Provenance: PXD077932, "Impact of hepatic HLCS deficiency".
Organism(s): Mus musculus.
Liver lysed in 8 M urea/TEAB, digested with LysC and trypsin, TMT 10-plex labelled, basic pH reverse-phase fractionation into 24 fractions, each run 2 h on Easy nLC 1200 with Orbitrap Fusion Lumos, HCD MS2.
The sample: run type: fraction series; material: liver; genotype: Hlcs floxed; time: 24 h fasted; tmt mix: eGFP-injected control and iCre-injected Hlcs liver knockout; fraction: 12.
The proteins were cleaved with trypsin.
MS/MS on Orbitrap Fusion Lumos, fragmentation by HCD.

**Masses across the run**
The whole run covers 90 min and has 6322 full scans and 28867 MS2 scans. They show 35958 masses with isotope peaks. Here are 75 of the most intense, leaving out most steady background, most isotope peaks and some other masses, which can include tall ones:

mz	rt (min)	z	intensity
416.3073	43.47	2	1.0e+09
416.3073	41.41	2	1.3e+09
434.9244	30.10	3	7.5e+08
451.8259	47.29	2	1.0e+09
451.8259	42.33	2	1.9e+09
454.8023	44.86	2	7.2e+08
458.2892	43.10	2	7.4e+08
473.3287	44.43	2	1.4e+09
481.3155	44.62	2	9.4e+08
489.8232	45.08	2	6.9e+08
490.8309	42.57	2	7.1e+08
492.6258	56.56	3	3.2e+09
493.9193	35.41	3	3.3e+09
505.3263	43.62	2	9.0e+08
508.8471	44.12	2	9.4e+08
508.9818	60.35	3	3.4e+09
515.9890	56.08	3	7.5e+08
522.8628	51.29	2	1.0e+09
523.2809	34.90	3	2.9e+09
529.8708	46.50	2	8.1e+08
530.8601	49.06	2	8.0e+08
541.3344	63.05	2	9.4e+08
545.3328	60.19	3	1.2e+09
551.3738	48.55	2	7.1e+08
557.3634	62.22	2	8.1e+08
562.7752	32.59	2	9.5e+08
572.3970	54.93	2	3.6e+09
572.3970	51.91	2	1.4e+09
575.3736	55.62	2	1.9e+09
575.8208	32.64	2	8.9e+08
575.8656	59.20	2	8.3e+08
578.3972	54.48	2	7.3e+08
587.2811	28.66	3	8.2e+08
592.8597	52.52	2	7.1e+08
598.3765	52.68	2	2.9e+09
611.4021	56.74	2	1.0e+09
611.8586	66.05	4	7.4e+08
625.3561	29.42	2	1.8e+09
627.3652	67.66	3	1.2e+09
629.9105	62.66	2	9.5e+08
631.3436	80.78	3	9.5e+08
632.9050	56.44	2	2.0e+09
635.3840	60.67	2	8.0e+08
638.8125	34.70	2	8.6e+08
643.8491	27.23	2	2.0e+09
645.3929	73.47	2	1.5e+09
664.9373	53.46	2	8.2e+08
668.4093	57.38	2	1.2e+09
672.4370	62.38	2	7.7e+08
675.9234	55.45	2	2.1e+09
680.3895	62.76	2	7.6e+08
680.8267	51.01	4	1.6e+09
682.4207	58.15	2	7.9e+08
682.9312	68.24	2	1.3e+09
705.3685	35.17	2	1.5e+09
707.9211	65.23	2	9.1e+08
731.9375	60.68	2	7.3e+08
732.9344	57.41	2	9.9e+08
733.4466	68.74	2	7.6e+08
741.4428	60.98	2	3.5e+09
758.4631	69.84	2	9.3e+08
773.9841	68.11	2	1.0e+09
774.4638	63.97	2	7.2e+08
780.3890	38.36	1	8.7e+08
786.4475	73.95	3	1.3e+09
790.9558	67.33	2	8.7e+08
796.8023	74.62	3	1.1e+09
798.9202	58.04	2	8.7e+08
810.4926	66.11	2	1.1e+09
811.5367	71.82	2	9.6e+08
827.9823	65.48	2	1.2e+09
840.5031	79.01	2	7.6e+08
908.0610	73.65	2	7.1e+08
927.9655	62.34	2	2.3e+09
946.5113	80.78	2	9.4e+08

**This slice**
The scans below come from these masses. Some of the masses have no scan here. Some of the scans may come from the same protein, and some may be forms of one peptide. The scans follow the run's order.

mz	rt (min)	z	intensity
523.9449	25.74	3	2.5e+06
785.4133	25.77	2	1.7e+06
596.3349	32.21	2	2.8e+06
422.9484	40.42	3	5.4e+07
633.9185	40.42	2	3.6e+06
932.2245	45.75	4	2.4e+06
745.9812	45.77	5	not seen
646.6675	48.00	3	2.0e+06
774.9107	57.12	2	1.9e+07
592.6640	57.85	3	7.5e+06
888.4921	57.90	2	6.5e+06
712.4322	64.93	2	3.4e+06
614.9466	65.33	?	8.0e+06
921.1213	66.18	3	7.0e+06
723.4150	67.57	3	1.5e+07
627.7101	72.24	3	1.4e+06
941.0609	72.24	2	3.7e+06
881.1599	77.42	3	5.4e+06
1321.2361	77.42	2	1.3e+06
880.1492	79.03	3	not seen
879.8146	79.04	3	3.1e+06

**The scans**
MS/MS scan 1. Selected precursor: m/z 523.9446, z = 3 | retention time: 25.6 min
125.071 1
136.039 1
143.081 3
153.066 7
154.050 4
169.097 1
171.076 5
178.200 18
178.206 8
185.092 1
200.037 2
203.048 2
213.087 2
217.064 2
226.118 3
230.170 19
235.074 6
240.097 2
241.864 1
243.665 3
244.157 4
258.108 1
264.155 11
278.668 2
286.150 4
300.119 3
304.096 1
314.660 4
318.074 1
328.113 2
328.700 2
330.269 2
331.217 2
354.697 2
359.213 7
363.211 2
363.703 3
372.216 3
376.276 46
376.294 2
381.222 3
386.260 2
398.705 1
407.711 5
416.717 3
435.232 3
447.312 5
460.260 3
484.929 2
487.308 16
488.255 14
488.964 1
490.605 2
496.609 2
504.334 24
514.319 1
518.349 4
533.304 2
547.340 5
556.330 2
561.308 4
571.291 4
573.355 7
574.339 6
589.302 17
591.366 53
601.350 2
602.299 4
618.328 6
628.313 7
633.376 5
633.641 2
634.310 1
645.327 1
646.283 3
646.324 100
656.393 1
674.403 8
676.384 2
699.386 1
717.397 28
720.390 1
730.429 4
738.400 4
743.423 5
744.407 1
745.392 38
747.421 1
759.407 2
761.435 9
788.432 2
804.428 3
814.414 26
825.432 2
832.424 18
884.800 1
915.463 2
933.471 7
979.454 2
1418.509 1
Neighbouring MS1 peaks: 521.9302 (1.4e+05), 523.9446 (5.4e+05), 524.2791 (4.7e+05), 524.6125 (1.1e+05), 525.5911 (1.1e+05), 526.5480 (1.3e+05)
Top hit: [TMT6plex]-EETGVSM[Oxidation]SQK[TMT6plex] (almost certain)
Peak assignments: 376.28 = y1, 504.33 = y2, 591.37 = y3, 738.40 = y4, 825.43 = y5, 359.21 = b1, 488.26 = b2, 589.30 = b3, 646.32 = b4, 745.39 = b5, 832.42 = b6, 979.45 = b7, 487.31 = y2-NH3, 244.16 = y2-NH3++, 573.36 = y3-H2O, 574.34 = y3-NH3, 674.40 = y4-CH4SO, 720.39 = y4-H2O, 761.44 = y5-CH4SO, 571.29 = b3-H2O, 628.31 = b4-H2O, 814.41 = b6-H2O, 915.46 = b7-CH4SO, 331.22 = a1, 460.26 = a2, 561.31 = a3, 618.33 = a4, 717.40 = a5, 804.43 = a6, 217.06 = internal SM[Oxidation]-H2O, 235.07 = internal SM[Oxidation], 230.17 = tag ion

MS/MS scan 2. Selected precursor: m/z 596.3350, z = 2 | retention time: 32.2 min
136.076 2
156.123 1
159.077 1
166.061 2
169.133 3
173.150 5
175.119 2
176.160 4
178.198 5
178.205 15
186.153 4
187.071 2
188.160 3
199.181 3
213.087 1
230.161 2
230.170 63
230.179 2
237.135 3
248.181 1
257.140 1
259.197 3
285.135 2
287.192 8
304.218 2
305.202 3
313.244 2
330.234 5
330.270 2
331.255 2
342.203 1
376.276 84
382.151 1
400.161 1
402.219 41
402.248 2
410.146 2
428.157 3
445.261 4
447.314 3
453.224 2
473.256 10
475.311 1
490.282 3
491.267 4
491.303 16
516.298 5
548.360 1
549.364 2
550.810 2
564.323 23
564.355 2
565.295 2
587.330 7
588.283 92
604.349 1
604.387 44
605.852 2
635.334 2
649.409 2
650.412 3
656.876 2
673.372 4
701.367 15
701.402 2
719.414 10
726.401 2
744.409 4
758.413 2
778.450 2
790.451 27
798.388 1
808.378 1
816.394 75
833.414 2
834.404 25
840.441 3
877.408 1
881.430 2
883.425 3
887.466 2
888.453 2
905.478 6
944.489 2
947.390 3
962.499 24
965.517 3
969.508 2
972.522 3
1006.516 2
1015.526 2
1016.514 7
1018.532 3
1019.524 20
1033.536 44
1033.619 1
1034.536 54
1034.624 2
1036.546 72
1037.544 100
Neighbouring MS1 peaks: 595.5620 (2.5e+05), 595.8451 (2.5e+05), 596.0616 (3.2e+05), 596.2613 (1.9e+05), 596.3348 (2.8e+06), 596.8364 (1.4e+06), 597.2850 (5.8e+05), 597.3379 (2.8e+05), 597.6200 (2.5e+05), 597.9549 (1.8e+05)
Top hit: [TMT6plex]-GDADIDK[TMT6plex] (almost certain)
Peak assignments: 376.28 = y1, 491.30 = y2, 604.39 = y3, 719.41 = y4, 790.45 = y5, 905.48 = y6, 287.19 = b1, 402.22 = b2, 473.26 = b3, 588.28 = b4, 701.37 = b5, 816.39 = b6, 701.40 = y4-H2O, 887.47 = y6-H2O, 888.45 = y6-NH3, 798.39 = b6-H2O, 259.20 = a1, 445.26 = a3, 673.37 = a5, 587.33 = prec-H2O++, 159.08 = internal DA-CO, 187.07 = internal DA, 230.17 = tag ion

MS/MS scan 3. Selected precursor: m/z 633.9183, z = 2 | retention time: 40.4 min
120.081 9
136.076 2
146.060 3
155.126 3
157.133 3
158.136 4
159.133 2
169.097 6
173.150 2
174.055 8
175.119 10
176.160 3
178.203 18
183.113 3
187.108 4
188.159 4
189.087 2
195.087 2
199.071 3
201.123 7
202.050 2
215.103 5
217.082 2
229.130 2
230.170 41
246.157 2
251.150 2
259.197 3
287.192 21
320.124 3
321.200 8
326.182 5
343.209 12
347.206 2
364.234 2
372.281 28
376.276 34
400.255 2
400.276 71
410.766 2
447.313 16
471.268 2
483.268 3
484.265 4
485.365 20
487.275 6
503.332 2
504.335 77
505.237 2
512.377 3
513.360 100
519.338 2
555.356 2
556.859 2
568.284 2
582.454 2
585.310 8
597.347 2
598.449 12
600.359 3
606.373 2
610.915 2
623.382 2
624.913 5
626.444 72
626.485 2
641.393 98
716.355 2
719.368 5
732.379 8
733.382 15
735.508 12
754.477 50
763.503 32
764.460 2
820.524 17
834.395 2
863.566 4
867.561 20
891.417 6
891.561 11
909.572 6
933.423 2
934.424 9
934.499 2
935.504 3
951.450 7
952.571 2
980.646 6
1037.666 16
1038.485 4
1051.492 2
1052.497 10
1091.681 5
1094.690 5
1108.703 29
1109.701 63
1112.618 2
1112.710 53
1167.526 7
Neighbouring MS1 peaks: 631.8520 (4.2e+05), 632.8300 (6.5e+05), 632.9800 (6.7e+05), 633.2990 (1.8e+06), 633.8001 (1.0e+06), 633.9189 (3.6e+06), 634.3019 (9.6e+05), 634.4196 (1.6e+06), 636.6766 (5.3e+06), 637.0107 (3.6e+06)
Top hit: [TMT6plex]-GLIIHGAK[TMT6plex] (almost certain)
Peak assignments: 376.28 = y1, 447.31 = y2, 504.34 = y3, 641.39 = y4, 321.20 = y4++, 754.48 = y5, 867.56 = y6, 980.65 = y7, 287.19 = b1, 400.28 = b2, 513.36 = b3, 626.44 = b4, 763.50 = b5, 820.52 = b6, 410.77 = b6++, 891.56 = b7, 623.38 = y4-H2O, 259.20 = a1, 372.28 = a2, 485.37 = a3, 598.45 = a4, 735.51 = a5, 863.57 = a7, 624.91 = prec-H2O++, 195.09 = internal HG, 251.15 = internal IH, 364.23 = internal IIH, 230.17 = tag ion

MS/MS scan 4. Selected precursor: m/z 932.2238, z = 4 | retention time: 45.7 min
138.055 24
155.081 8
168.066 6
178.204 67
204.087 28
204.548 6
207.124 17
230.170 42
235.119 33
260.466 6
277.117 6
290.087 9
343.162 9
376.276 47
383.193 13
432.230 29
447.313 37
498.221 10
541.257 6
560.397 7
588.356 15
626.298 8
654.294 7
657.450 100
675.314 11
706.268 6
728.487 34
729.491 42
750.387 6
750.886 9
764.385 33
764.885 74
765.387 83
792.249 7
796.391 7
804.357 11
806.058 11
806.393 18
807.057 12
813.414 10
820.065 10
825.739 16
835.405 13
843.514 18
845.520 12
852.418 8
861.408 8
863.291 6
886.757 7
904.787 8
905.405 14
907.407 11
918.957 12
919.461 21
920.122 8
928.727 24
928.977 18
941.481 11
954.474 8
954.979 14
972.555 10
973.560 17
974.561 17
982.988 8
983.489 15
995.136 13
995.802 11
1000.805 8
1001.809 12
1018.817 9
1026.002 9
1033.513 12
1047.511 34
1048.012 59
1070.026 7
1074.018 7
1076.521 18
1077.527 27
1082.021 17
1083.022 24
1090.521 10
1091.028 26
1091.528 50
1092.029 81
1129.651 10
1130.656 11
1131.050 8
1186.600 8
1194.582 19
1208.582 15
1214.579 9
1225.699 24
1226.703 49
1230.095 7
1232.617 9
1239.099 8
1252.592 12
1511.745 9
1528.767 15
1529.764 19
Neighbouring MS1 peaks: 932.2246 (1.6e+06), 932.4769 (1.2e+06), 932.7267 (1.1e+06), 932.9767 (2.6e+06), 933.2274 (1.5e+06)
Top hit: [TMT6plex]-SDNEETLGRPAQPPNAGESPHSPGVEDAPIAK[TMT6plex] (highly likely)
Peak assignments: 376.28 = y1, 447.31 = y2, 560.40 = y3, 657.45 = y4, 728.49 = y5, 843.51 = y6, 972.56 = y7, 1225.70 = y10, 432.23 = b2, 675.31 = b4, 804.36 = b5, 905.41 = b6, 764.39 = b12++, 1090.52 = b19++, 1214.58 = b9-NH3, 1082.02 = b19-NH3++, 383.19 = internal PGVE, 498.22 = internal PGVED, 230.17 = tag ion

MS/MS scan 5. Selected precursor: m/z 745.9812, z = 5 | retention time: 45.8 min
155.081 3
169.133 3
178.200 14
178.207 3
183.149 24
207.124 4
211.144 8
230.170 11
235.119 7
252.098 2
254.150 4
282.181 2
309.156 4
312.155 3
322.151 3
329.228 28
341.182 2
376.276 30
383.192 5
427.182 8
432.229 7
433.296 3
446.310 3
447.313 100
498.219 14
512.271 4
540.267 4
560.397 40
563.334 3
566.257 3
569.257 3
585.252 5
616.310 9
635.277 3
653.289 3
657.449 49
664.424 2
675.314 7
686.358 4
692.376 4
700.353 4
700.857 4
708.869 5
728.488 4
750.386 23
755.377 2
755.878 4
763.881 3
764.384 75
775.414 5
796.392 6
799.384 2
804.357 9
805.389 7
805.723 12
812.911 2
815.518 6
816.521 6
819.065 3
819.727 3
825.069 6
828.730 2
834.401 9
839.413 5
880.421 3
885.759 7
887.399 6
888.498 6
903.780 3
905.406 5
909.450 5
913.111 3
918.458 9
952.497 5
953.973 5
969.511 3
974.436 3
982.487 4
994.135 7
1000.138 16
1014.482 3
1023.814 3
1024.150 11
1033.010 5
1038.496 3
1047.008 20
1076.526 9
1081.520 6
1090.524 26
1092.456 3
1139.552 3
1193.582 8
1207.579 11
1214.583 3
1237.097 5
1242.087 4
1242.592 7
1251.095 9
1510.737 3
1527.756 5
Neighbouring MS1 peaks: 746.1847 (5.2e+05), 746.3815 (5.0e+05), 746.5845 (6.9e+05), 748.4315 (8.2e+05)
The same neutral mass as scan 4, in a different charge state and at about the same time. Shared peaks include that scan's b6, b12++, b19++, y1, y2, y3, y4 and y5.
Top hit: [TMT6plex]-SDNEETLGRPAQPPNAGESPHSPGVEDAPIAK[TMT6plex] (almost certain)
Peak assignments: 376.28 = y1, 447.31 = y2, 560.40 = y3, 657.45 = y4, 329.23 = y4++, 728.49 = y5, 432.23 = b2, 675.31 = b4, 804.36 = b5, 905.41 = b6, 616.31 = b9++, 700.35 = b11++, 1527.76 = b12, 764.38 = b12++, 812.91 = b13++, 918.46 = b15++, 953.97 = b16++, 982.49 = b17++, 1047.01 = b18++, 1090.52 = b19++, 1207.58 = b21++, 805.39 = b21+++, 1251.10 = b22++, 834.40 = b22+++, 885.76 = b24+++, 1000.14 = b27+++, 1023.81 = b28+++, 887.40 = b6-H2O, 1214.58 = b9-NH3, 1510.74 = b12-NH3, 755.38 = b12-H2O++, 909.45 = b15-H2O++, 1038.50 = b18-NH3++, 1081.52 = b19-H2O++, 1242.09 = b22-H2O++, 1242.59 = b22-NH3++, 155.08 = internal PG, 183.15 = internal PI-CO, 207.12 = internal PH-CO, 211.14 = internal PI, 235.12 = internal PH, 254.15 = internal PGV, 282.18 = internal API, 309.16 = internal PPN, 322.15 = internal SPH, 341.18 = internal SPGV, 383.19 = internal PGVE, 498.22 = internal PGVED, 566.26 = internal PPNAGE, 569.26 = internal PGVEDA, 230.17 = tag ion, 700.86 = b11++ 13C, 755.88 = b12-H2O++ 13C, 805.72 = b21+++ 13C, 1024.15 = b28+++ 13C

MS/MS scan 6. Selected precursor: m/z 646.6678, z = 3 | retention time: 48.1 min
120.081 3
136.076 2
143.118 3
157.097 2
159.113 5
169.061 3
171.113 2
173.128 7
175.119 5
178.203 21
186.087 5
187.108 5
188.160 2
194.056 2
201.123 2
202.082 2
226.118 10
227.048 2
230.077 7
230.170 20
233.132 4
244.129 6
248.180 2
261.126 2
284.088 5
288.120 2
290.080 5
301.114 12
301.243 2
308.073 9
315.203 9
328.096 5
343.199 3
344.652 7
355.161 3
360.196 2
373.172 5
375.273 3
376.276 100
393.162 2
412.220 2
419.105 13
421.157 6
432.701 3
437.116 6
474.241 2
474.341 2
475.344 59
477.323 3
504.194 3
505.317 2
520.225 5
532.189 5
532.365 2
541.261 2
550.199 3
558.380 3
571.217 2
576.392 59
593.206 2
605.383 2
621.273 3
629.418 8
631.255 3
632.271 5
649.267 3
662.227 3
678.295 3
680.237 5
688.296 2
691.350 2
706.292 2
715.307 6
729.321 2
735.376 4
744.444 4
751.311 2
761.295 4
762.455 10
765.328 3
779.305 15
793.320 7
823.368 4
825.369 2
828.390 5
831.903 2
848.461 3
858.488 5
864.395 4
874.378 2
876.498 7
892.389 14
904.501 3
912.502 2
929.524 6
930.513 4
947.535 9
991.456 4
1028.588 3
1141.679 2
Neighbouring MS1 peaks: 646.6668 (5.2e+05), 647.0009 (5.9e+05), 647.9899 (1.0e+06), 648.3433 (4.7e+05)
Top hit: VSGVEC[Carbamidomethyl]M[Oxidation]IVANDATVK[TMT6plex] (almost certain)
Peak assignments: 376.28 = y1, 475.34 = y2, 576.39 = y3, 762.46 = y5, 876.50 = y6, 947.54 = y7, 187.11 = b2, 244.13 = b3, 343.20 = b4, 632.27 = b6, 779.31 = b7, 892.39 = b8, 991.46 = b9, 558.38 = y3-H2O, 629.42 = y4-H2O, 744.44 = y5-H2O, 858.49 = y6-H2O, 929.52 = y7-H2O, 930.51 = y7-NH3, 1028.59 = y8-H2O, 1141.68 = y9-H2O, 226.12 = b3-H2O, 715.31 = b7-CH4SO, 761.30 = b7-H2O, 828.39 = b8-CH4SO, 874.38 = b8-H2O, 159.11 = a2, 315.20 = a4, 751.31 = a7, 864.40 = a8, 143.12 = internal VA-CO, 157.10 = internal GV, 171.11 = internal VA, 173.13 = internal TV-CO, 186.09 = internal AN, 201.12 = internal TV, 202.08 = internal ND-CO, 230.08 = internal ND, 233.13 = internal M[Oxidation]I-CO, 261.13 = internal M[Oxidation]I, 288.12 = internal DAT, 290.08 = internal EC[Carbamidomethyl], 301.11 = internal AND, 308.07 = internal C[Carbamidomethyl]M[Oxidation], 360.20 = internal M[Oxidation]IV, 373.17 = internal SGVE, 419.11 = internal EC[Carbamidomethyl]M[Oxidation]-H2O, 421.16 = internal C[Carbamidomethyl]M[Oxidation]I, 437.12 = internal EC[Carbamidomethyl]M[Oxidation], 520.23 = internal C[Carbamidomethyl]M[Oxidation]IV, 550.20 = internal EC[Carbamidomethyl]M[Oxidation]I, 230.17 = tag ion

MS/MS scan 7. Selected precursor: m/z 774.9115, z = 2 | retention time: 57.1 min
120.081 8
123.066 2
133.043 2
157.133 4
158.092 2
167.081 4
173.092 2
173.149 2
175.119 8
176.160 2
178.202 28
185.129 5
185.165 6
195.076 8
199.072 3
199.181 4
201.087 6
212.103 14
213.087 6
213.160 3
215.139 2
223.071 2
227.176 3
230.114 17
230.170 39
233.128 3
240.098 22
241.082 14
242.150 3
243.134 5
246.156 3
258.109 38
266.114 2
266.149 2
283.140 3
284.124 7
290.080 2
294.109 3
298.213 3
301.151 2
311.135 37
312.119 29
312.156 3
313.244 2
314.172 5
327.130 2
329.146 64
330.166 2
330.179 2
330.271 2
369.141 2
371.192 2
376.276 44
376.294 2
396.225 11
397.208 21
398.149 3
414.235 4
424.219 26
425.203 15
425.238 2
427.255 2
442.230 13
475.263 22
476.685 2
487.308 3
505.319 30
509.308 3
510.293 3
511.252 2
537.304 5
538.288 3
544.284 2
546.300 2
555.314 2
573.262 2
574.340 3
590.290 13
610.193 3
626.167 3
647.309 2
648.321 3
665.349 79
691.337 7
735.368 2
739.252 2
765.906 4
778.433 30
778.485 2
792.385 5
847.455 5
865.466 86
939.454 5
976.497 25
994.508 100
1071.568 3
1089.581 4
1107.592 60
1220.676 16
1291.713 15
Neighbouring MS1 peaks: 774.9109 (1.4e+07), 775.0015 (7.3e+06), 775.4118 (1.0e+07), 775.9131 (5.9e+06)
Top hit: QEALIESLC[Carbamidomethyl]EK[TMT6plex] (almost certain)
Peak assignments: 376.28 = y1, 505.32 = y2, 665.35 = y3, 778.43 = y4, 865.47 = y5, 994.51 = y6, 1107.59 = y7, 1220.68 = y8, 1291.71 = y9, 258.11 = b2, 329.15 = b3, 442.23 = b4, 555.31 = b5, 487.31 = y2-H2O, 648.32 = y3-NH3, 847.46 = y5-H2O, 976.50 = y6-H2O, 1089.58 = y7-H2O, 240.10 = b2-H2O, 241.08 = b2-NH3, 311.14 = b3-H2O, 312.12 = b3-NH3, 424.22 = b4-H2O, 425.20 = b4-NH3, 537.30 = b5-H2O, 538.29 = b5-NH3, 230.11 = a2, 301.15 = a3, 414.24 = a4, 765.91 = prec-H2O++, 157.13 = internal AL-CO, 173.09 = internal EA-CO, 185.13 = internal AL, 199.18 = internal LI-CO, 201.09 = internal EA, 215.14 = internal IE-CO, 227.18 = internal LI, 243.13 = internal IE, 290.08 = internal C[Carbamidomethyl]E, 298.21 = internal ALI, 312.16 = internal IES-H2O, 314.17 = internal EAL, 330.17 = internal IES, 427.26 = internal EALI, 133.04 = Imm-C(cam), 230.17 = tag ion

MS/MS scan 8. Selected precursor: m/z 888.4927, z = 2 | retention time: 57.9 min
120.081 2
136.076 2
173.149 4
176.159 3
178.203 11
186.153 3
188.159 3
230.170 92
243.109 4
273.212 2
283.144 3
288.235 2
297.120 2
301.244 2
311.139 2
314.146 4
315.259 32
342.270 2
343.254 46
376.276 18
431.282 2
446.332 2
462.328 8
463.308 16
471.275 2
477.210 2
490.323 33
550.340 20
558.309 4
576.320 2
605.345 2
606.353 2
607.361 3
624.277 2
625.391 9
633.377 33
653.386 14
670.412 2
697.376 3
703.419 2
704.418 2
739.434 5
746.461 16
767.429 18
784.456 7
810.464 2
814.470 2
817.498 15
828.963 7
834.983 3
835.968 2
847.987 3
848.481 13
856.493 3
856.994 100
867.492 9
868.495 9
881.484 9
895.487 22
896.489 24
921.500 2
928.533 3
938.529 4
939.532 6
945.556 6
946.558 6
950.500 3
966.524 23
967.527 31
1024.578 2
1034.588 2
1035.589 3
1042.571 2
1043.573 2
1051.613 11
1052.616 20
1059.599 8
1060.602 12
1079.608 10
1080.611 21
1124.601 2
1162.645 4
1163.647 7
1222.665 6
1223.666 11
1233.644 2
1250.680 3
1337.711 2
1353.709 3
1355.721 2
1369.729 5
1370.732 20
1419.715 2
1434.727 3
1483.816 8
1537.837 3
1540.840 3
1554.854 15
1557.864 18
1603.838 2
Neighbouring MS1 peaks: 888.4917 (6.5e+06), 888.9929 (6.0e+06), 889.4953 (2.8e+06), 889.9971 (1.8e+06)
Top hit: [TMT6plex]-IFYNQAIM[Oxidation]SSK[TMT6plex] (almost certain)
Peak assignments: 376.28 = y1, 463.31 = y2, 550.34 = y3, 697.38 = y4, 810.46 = y5, 343.25 = b1, 490.32 = b2, 653.39 = b3, 767.43 = b4, 895.49 = b5, 966.52 = b6, 1079.61 = b7, 633.38 = y4-CH4SO, 746.46 = y5-CH4SO, 817.50 = y6-CH4SO, 945.56 = y7-CH4SO, 1059.60 = y8-CH4SO, 1222.67 = y9-CH4SO, 1369.73 = y10-CH4SO, 1162.65 = b8-CH4SO, 315.26 = a1, 462.33 = a2, 625.39 = a3, 739.43 = a4, 867.49 = a5, 938.53 = a6, 1051.61 = a7, 856.49 = prec-CH4SO++, 314.15 = internal NQA, 477.21 = internal YNQA, 120.08 = Imm-F, 136.08 = Imm-Y, 230.17 = tag ion, 868.50 = a5 13C, 896.49 = b5 13C, 946.56 = y7-CH4SO 13C

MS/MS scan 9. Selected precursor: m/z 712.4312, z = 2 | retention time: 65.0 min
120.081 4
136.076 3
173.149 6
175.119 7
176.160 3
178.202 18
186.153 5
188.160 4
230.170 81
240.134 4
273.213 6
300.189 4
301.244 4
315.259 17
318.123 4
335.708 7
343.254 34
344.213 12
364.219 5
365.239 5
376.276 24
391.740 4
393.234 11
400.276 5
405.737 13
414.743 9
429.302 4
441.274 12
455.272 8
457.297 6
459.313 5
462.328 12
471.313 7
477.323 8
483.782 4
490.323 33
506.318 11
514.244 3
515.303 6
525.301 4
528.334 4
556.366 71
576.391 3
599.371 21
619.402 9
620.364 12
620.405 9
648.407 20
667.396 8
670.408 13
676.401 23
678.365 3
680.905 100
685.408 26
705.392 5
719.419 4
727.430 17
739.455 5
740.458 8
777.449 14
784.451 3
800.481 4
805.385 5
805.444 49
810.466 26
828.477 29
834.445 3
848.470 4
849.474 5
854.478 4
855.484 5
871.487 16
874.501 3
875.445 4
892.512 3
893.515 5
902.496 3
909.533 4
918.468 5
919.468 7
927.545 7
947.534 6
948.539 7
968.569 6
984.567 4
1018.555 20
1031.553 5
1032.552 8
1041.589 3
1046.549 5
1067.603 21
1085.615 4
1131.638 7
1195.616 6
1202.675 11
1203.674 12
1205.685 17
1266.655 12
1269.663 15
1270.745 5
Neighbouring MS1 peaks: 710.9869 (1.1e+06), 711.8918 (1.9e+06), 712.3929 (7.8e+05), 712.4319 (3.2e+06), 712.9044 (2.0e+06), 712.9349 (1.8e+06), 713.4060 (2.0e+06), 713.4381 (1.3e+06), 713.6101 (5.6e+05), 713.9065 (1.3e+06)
Top hit: [TMT6plex]-NILDYVTK[TMT6plex] (highly likely)
Peak assignments: 376.28 = y1, 477.32 = y2, 576.39 = y3, 739.46 = y4, 854.48 = y5, 344.21 = b1, 457.30 = b2, 685.41 = b4, 848.47 = b5, 947.53 = b6, 459.31 = y2-H2O, 667.40 = b4-H2O, 1031.55 = b7-NH3, 429.30 = a2, 136.08 = Imm-Y, 230.17 = tag ion, 948.54 = b6 13C

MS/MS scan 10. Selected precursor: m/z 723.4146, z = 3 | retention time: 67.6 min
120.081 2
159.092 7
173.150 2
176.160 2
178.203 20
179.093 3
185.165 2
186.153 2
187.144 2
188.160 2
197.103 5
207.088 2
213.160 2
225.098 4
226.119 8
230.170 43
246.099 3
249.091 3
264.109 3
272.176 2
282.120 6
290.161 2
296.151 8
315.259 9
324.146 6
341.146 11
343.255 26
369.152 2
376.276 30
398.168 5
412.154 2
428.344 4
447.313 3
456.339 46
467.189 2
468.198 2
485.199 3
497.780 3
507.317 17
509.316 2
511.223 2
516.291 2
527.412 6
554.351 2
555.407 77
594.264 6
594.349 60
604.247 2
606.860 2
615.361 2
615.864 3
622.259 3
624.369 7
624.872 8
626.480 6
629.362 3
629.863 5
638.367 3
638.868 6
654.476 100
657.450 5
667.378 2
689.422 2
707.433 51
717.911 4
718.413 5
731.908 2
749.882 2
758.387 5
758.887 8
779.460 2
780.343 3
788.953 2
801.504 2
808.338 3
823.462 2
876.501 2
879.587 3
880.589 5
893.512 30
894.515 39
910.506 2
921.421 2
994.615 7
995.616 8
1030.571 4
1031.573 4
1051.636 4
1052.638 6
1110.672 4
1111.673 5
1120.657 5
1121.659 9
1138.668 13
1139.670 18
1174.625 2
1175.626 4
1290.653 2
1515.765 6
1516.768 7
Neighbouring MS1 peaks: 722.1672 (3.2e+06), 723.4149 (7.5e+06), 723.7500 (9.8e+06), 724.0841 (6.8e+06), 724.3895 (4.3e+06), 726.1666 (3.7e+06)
Top hit: [TMT6plex]-LLVVPQDGSHWLSMK[TMT6plex] (almost certain)
Peak assignments: 376.28 = y1, 507.32 = y2, 594.35 = y3, 707.43 = y4, 893.51 = y5, 1030.57 = y6, 1174.63 = y8, 343.26 = b1, 456.34 = b2, 555.41 = b3, 654.48 = b4, 879.59 = b6, 994.62 = b7, 1051.64 = b8, 1138.67 = b9, 638.37 = b10++, 689.42 = y4-H2O, 1120.66 = b9-H2O, 629.36 = b10-H2O++, 315.26 = a1, 428.34 = a2, 527.41 = a3, 626.48 = a4, 1110.67 = a9, 185.17 = internal LV-CO, 197.10 = internal SH-CO, 207.09 = internal SH-H2O, 213.16 = internal LV, 225.10 = internal SH, 226.12 = internal PQ, 264.11 = internal GSH-H2O, 282.12 = internal GSH, 296.15 = internal HW-CO, 324.15 = internal HW, 341.15 = internal PQD, 398.17 = internal PQDG, 468.20 = internal GSHW, 485.20 = internal PQDGS, 622.26 = internal PQDGSH, 159.09 = Imm-W, 230.17 = tag ion, 995.62 = b7 13C, 1031.57 = y6 13C, 1052.64 = b8 13C, 1111.67 = a9 13C

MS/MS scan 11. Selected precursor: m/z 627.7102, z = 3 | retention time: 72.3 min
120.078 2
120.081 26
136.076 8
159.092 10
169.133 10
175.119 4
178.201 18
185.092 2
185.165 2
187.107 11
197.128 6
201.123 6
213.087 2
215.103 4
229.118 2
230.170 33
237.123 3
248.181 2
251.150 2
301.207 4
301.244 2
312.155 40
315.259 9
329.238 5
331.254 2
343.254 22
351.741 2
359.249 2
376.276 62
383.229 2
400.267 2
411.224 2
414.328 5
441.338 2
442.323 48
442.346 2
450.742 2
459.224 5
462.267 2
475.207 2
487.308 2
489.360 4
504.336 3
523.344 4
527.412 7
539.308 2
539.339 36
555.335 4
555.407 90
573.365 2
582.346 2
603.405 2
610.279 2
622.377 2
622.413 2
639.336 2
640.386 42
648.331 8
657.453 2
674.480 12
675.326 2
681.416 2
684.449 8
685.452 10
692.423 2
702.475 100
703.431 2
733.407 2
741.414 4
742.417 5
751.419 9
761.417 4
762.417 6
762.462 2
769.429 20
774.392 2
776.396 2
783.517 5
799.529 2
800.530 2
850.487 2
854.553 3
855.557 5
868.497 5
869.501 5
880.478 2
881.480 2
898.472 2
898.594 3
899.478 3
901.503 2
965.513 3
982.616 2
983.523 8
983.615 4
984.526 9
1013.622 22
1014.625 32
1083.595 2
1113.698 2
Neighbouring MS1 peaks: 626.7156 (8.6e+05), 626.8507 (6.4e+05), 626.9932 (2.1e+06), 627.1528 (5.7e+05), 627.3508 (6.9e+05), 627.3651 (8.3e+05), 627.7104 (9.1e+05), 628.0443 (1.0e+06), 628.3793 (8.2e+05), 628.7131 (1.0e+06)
Top hit: [TMT6plex]-IVIFPVDVETYK[TMT6plex] (almost certain)
Peak assignments: 376.28 = y1, 539.34 = y2, 640.39 = y3, 769.43 = y4, 868.50 = y5, 983.52 = y6, 343.25 = b1, 442.32 = b2, 555.41 = b3, 702.48 = b4, 799.53 = b5, 898.59 = b6, 1013.62 = b7, 359.25 = y1-NH3, 622.38 = y3-H2O, 751.42 = y4-H2O, 850.49 = y5-H2O, 965.51 = y6-H2O, 761.42 = y11-NH3++, 315.26 = a1, 414.33 = a2, 527.41 = a3, 674.48 = a4, 169.13 = internal PV-CO, 187.11 = internal VD-CO, 197.13 = internal PV, 201.12 = internal VE-CO, 215.10 = internal VD, 229.12 = internal VE, 312.16 = internal PVD, 411.22 = internal PVDV, 459.22 = internal FPVD, 120.08 = Imm-F, 136.08 = Imm-Y, 230.17 = tag ion, 869.50 = y5 13C, 984.53 = y6 13C

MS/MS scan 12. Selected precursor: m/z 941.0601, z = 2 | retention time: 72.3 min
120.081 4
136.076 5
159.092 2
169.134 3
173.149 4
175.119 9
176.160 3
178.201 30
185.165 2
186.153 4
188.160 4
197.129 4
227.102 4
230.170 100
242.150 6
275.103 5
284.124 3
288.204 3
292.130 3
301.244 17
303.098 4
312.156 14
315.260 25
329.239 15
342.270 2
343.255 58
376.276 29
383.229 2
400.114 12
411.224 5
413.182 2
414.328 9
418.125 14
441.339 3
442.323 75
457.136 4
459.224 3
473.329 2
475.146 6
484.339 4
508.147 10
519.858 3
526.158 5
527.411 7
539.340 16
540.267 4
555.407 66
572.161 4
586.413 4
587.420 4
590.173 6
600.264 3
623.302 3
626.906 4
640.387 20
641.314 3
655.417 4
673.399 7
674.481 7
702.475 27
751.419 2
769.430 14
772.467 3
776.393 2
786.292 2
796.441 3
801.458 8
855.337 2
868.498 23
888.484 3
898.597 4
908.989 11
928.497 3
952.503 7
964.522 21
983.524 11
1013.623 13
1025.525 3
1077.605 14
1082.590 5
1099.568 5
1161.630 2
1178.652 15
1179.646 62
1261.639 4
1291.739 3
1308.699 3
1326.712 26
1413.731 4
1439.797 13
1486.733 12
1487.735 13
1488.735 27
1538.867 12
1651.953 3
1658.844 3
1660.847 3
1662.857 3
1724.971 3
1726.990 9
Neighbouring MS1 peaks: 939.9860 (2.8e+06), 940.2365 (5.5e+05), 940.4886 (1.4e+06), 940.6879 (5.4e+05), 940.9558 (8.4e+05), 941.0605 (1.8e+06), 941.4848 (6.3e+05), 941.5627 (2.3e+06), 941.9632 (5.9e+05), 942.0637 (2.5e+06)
The same neutral mass as scan 11, at another charge and at about the same time. The peaks in common include scan 11's b6, b7, y1, y2, y3, y4, y5 and y6.
Top hit: [TMT6plex]-IVIFPVDVETYK[TMT6plex] (almost certain)
Peak assignments: 376.28 = y1, 539.34 = y2, 640.39 = y3, 769.43 = y4, 868.50 = y5, 983.52 = y6, 1082.59 = y7, 1179.65 = y8, 1326.71 = y9, 1439.80 = y10, 1538.87 = y11, 343.26 = b1, 442.32 = b2, 555.41 = b3, 702.48 = b4, 898.60 = b6, 1013.62 = b7, 751.42 = y4-H2O, 1161.63 = y8-H2O, 1308.70 = y9-H2O, 315.26 = a1, 414.33 = a2, 527.41 = a3, 674.48 = a4, 169.13 = internal PV-CO, 197.13 = internal PV, 312.16 = internal PVD, 411.22 = internal PVDV, 459.22 = internal FPVD, 540.27 = internal PVDVE, 641.31 = internal PVDVET, 120.08 = Imm-F, 136.08 = Imm-Y, 230.17 = tag ion

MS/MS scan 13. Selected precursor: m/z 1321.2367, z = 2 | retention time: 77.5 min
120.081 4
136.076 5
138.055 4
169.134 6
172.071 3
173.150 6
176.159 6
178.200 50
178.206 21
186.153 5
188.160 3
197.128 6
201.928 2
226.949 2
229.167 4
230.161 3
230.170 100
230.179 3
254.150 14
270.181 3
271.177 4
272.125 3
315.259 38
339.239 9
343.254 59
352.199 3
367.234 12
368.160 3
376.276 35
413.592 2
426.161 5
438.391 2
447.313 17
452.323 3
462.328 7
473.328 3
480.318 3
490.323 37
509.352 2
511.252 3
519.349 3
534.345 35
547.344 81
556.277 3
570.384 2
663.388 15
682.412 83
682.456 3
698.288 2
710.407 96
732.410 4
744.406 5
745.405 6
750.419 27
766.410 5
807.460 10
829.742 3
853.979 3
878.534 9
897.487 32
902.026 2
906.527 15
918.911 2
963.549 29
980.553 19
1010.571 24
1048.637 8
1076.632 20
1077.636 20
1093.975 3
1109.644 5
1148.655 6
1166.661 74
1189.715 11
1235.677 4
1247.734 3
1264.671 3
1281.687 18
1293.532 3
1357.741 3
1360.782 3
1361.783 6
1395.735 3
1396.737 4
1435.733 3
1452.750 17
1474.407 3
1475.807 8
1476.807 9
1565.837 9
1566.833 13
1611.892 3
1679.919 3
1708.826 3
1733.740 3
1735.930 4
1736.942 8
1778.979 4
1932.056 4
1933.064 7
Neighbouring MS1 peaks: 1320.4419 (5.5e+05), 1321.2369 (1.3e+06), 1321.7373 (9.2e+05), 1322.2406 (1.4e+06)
Top hit: [TMT6plex]-IFGYPVGIIGNN[Deamidated]GVLFSESAK[TMT6plex] (almost certain)
Peak assignments: 376.28 = y1, 447.31 = y2, 534.35 = y3, 663.39 = y4, 750.42 = y5, 897.49 = y6, 1010.57 = y7, 1109.64 = y8, 1166.66 = y9, 1281.69 = y10, 1395.74 = y11, 1452.75 = y12, 1565.84 = y13, 1735.93 = y15, 1932.06 = y17, 343.25 = b1, 490.32 = b2, 547.34 = b3, 710.41 = b4, 807.46 = b5, 906.53 = b6, 963.55 = b7, 1076.63 = b8, 1189.72 = b9, 1360.78 = b11, 1475.81 = b12, 732.41 = y5-H2O, 1148.66 = y9-H2O, 1264.67 = y10-NH3, 1435.73 = y12-NH3, 315.26 = a1, 462.33 = a2, 519.35 = a3, 682.41 = a4, 878.53 = a6, 1048.64 = a8, 169.13 = internal PV-CO, 172.07 = internal GN, 197.13 = internal PV, 254.15 = internal PVG, 270.18 = internal VGI, 272.13 = internal N[Deamidated]GV, 367.23 = internal PVGI, 368.16 = internal FGY, 480.32 = internal PVGII, 120.08 = Imm-F, 136.08 = Imm-Y, 230.17 = tag ion, 1077.64 = b8 13C, 1396.74 = y11 13C, 1476.81 = b12 13C, 1566.83 = y13 13C, 1736.94 = y15 13C, 1933.06 = y17 13C

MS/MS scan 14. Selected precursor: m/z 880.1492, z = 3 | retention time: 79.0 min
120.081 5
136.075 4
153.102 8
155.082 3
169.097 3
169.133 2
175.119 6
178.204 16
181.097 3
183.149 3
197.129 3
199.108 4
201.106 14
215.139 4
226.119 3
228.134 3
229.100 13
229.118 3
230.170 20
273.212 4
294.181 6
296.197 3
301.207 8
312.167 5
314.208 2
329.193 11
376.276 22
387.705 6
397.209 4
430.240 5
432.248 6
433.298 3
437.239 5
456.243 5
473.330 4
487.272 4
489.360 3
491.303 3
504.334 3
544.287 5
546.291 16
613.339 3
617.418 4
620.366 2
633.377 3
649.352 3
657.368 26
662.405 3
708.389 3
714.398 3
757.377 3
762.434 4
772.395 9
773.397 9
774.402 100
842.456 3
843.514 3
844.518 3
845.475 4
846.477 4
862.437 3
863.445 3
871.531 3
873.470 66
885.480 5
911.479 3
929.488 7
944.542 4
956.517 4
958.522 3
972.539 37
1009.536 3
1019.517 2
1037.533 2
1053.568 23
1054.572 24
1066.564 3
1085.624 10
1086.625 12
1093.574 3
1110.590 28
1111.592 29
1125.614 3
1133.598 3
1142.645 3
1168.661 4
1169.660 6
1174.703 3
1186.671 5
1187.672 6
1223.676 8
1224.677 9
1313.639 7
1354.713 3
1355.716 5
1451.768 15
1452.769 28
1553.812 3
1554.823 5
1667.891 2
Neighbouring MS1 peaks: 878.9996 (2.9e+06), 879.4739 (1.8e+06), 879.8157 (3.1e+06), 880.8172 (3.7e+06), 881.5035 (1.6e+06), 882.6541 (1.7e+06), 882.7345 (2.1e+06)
Top hit: [TMT6plex]-AMNLDVVLTPMLGPALDLNTPGR at M+1 (almost certain)
Peak assignments: 175.12 = y1, 329.19 = y3, 430.24 = y4, 544.29 = y5, 657.37 = y6, 772.40 = y7, 885.48 = y8, 956.52 = y9, 1053.57 = y10, 1110.59 = y11, 1223.68 = y12, 1354.71 = y13, 1451.77 = y14, 301.21 = b1, 432.25 = b2, 546.29 = b3, 774.40 = b5, 873.47 = b6, 972.54 = b7, 1085.62 = b8, 1186.67 = b9, 312.17 = y3-NH3, 1093.57 = y11-NH3, 757.38 = b5-NH3, 1168.66 = b9-H2O, 273.21 = a1, 845.48 = a6, 944.54 = a7, 155.08 = internal GP, 169.10 = internal PA, 181.10 = internal TP-H2O, 197.13 = internal LT-H2O, 199.11 = internal TP, 201.11 = internal PM-CO, 215.14 = internal LT, 226.12 = internal GPA, 228.13 = internal NL, 229.10 = internal PM, 229.12 = internal LD, 296.20 = internal VLT-H2O, 314.21 = internal VLT, 397.21 = internal PALD, 456.24 = internal LDLN, 230.17 = tag ion, 773.40 = y7 13C, 846.48 = a6 13C, 1054.57 = y10 13C, 1086.63 = b8 13C, 1111.59 = y11 13C, 1169.66 = b9-H2O 13C, 1187.67 = b9 13C, 1224.68 = y12 13C, 1355.72 = y13 13C, 1452.77 = y14 13C

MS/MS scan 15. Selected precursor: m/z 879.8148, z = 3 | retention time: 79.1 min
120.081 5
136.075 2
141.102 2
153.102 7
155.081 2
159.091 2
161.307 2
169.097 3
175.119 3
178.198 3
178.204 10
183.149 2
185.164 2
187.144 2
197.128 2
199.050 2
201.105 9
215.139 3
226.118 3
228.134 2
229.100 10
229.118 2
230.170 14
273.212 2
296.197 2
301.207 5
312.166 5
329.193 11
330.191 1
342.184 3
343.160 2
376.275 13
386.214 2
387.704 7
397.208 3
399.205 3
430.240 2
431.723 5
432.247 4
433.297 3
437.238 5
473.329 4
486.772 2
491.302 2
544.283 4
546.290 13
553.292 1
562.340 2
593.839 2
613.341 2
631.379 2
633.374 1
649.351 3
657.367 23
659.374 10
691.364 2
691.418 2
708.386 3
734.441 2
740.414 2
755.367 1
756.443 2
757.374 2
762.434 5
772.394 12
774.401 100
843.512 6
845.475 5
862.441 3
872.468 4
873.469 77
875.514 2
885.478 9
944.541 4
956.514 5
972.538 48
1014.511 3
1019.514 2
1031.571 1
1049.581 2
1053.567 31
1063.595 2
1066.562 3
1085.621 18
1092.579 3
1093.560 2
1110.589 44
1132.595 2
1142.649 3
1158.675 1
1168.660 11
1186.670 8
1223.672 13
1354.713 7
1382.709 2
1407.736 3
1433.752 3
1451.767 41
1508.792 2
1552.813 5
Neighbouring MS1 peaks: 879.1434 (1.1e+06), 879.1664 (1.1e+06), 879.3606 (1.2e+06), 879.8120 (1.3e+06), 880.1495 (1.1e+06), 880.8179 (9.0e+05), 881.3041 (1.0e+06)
Top hit: [TMT6plex]-AMNLDVVLTPMLGPALDLNTPGR (almost certain)
Peak assignments: 175.12 = y1, 329.19 = y3, 430.24 = y4, 544.28 = y5, 657.37 = y6, 772.39 = y7, 885.48 = y8, 956.51 = y9, 1053.57 = y10, 1110.59 = y11, 1223.67 = y12, 1354.71 = y13, 1451.77 = y14, 1552.81 = y15, 301.21 = b1, 432.25 = b2, 546.29 = b3, 659.37 = b4, 774.40 = b5, 873.47 = b6, 972.54 = b7, 1085.62 = b8, 1186.67 = b9, 312.17 = y3-NH3, 755.37 = y7-NH3, 1092.58 = y11-H2O, 1093.56 = y11-NH3, 1433.75 = y14-H2O, 757.37 = b5-NH3, 1168.66 = b9-H2O, 273.21 = a1, 631.38 = a4, 845.48 = a6, 944.54 = a7, 1158.68 = a9, 141.10 = internal PA-CO, 155.08 = internal GP, 169.10 = internal PA, 187.14 = internal LT-CO, 197.13 = internal LT-H2O, 201.11 = internal PM-CO, 215.14 = internal LT, 226.12 = internal GPA, 228.13 = internal NL, 229.10 = internal PM, 229.12 = internal LD, 342.18 = internal PML, 343.16 = internal NLD, 397.21 = internal PALD, 399.21 = internal PMLG, 230.17 = tag ion

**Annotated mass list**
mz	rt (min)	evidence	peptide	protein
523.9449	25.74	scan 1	[TMT6plex]-EETGVSM[Oxidation]SQK[TMT6plex]	Timm21
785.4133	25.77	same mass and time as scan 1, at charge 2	[TMT6plex]-EETGVSM[Oxidation]SQK[TMT6plex]	Timm21
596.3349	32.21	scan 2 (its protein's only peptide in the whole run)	[TMT6plex]-GDADIDK[TMT6plex]	Itga8 (rests on one peptide)
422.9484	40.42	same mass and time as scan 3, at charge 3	[TMT6plex]-GLIIHGAK[TMT6plex]	Echdc1
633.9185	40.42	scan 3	[TMT6plex]-GLIIHGAK[TMT6plex]	Echdc1
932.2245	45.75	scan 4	[TMT6plex]-SDNEETLGRPAQPPNAGESPHSPGVEDAPIAK[TMT6plex]	Lima1
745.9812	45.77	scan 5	[TMT6plex]-SDNEETLGRPAQPPNAGESPHSPGVEDAPIAK[TMT6plex]	Lima1
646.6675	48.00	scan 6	VSGVEC[Carbamidomethyl]M[Oxidation]IVANDATVK[TMT6plex]	Mccc2
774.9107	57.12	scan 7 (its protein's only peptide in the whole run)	QEALIESLC[Carbamidomethyl]EK[TMT6plex]	Eif3m (rests on one peptide)
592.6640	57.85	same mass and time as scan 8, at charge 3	[TMT6plex]-IFYNQAIM[Oxidation]SSK[TMT6plex]	Mccc2
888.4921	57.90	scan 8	[TMT6plex]-IFYNQAIM[Oxidation]SSK[TMT6plex]	Mccc2
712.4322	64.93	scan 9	[TMT6plex]-NILDYVTK[TMT6plex]	Parp9
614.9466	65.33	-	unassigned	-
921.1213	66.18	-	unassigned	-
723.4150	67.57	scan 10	[TMT6plex]-LLVVPQDGSHWLSMK[TMT6plex]	Ugt1a6
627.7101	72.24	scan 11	[TMT6plex]-IVIFPVDVETYK[TMT6plex]	Parp9
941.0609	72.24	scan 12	[TMT6plex]-IVIFPVDVETYK[TMT6plex]	Parp9
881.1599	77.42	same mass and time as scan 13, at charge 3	[TMT6plex]-IFGYPVGIIGNN[Deamidated]GVLFSESAK[TMT6plex]	Mccc2
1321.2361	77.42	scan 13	[TMT6plex]-IFGYPVGIIGNN[Deamidated]GVLFSESAK[TMT6plex]	Mccc2
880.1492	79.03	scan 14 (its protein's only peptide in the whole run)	[TMT6plex]-AMNLDVVLTPMLGPALDLNTPGR at M+1	Faah (rests on one peptide)
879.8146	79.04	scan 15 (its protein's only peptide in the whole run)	[TMT6plex]-AMNLDVVLTPMLGPALDLNTPGR	Faah (rests on one peptide)

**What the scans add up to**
- Scans 6, 8 and 13: 3 peptides of Methylcrotonoyl-CoA carboxylase beta chain, mitochondrial (Mccc2, Q3ULD5). These scans cover residues 126-141, 194-204 and 362-382 of its 563 residues.
- Scans 9, 11 and 12: 2 peptides of Protein mono-ADP-ribosyltransferase PARP9 (Parp9, Q8CAS9). These scans cover residues 221-228 and 471-482 of its 866 residues.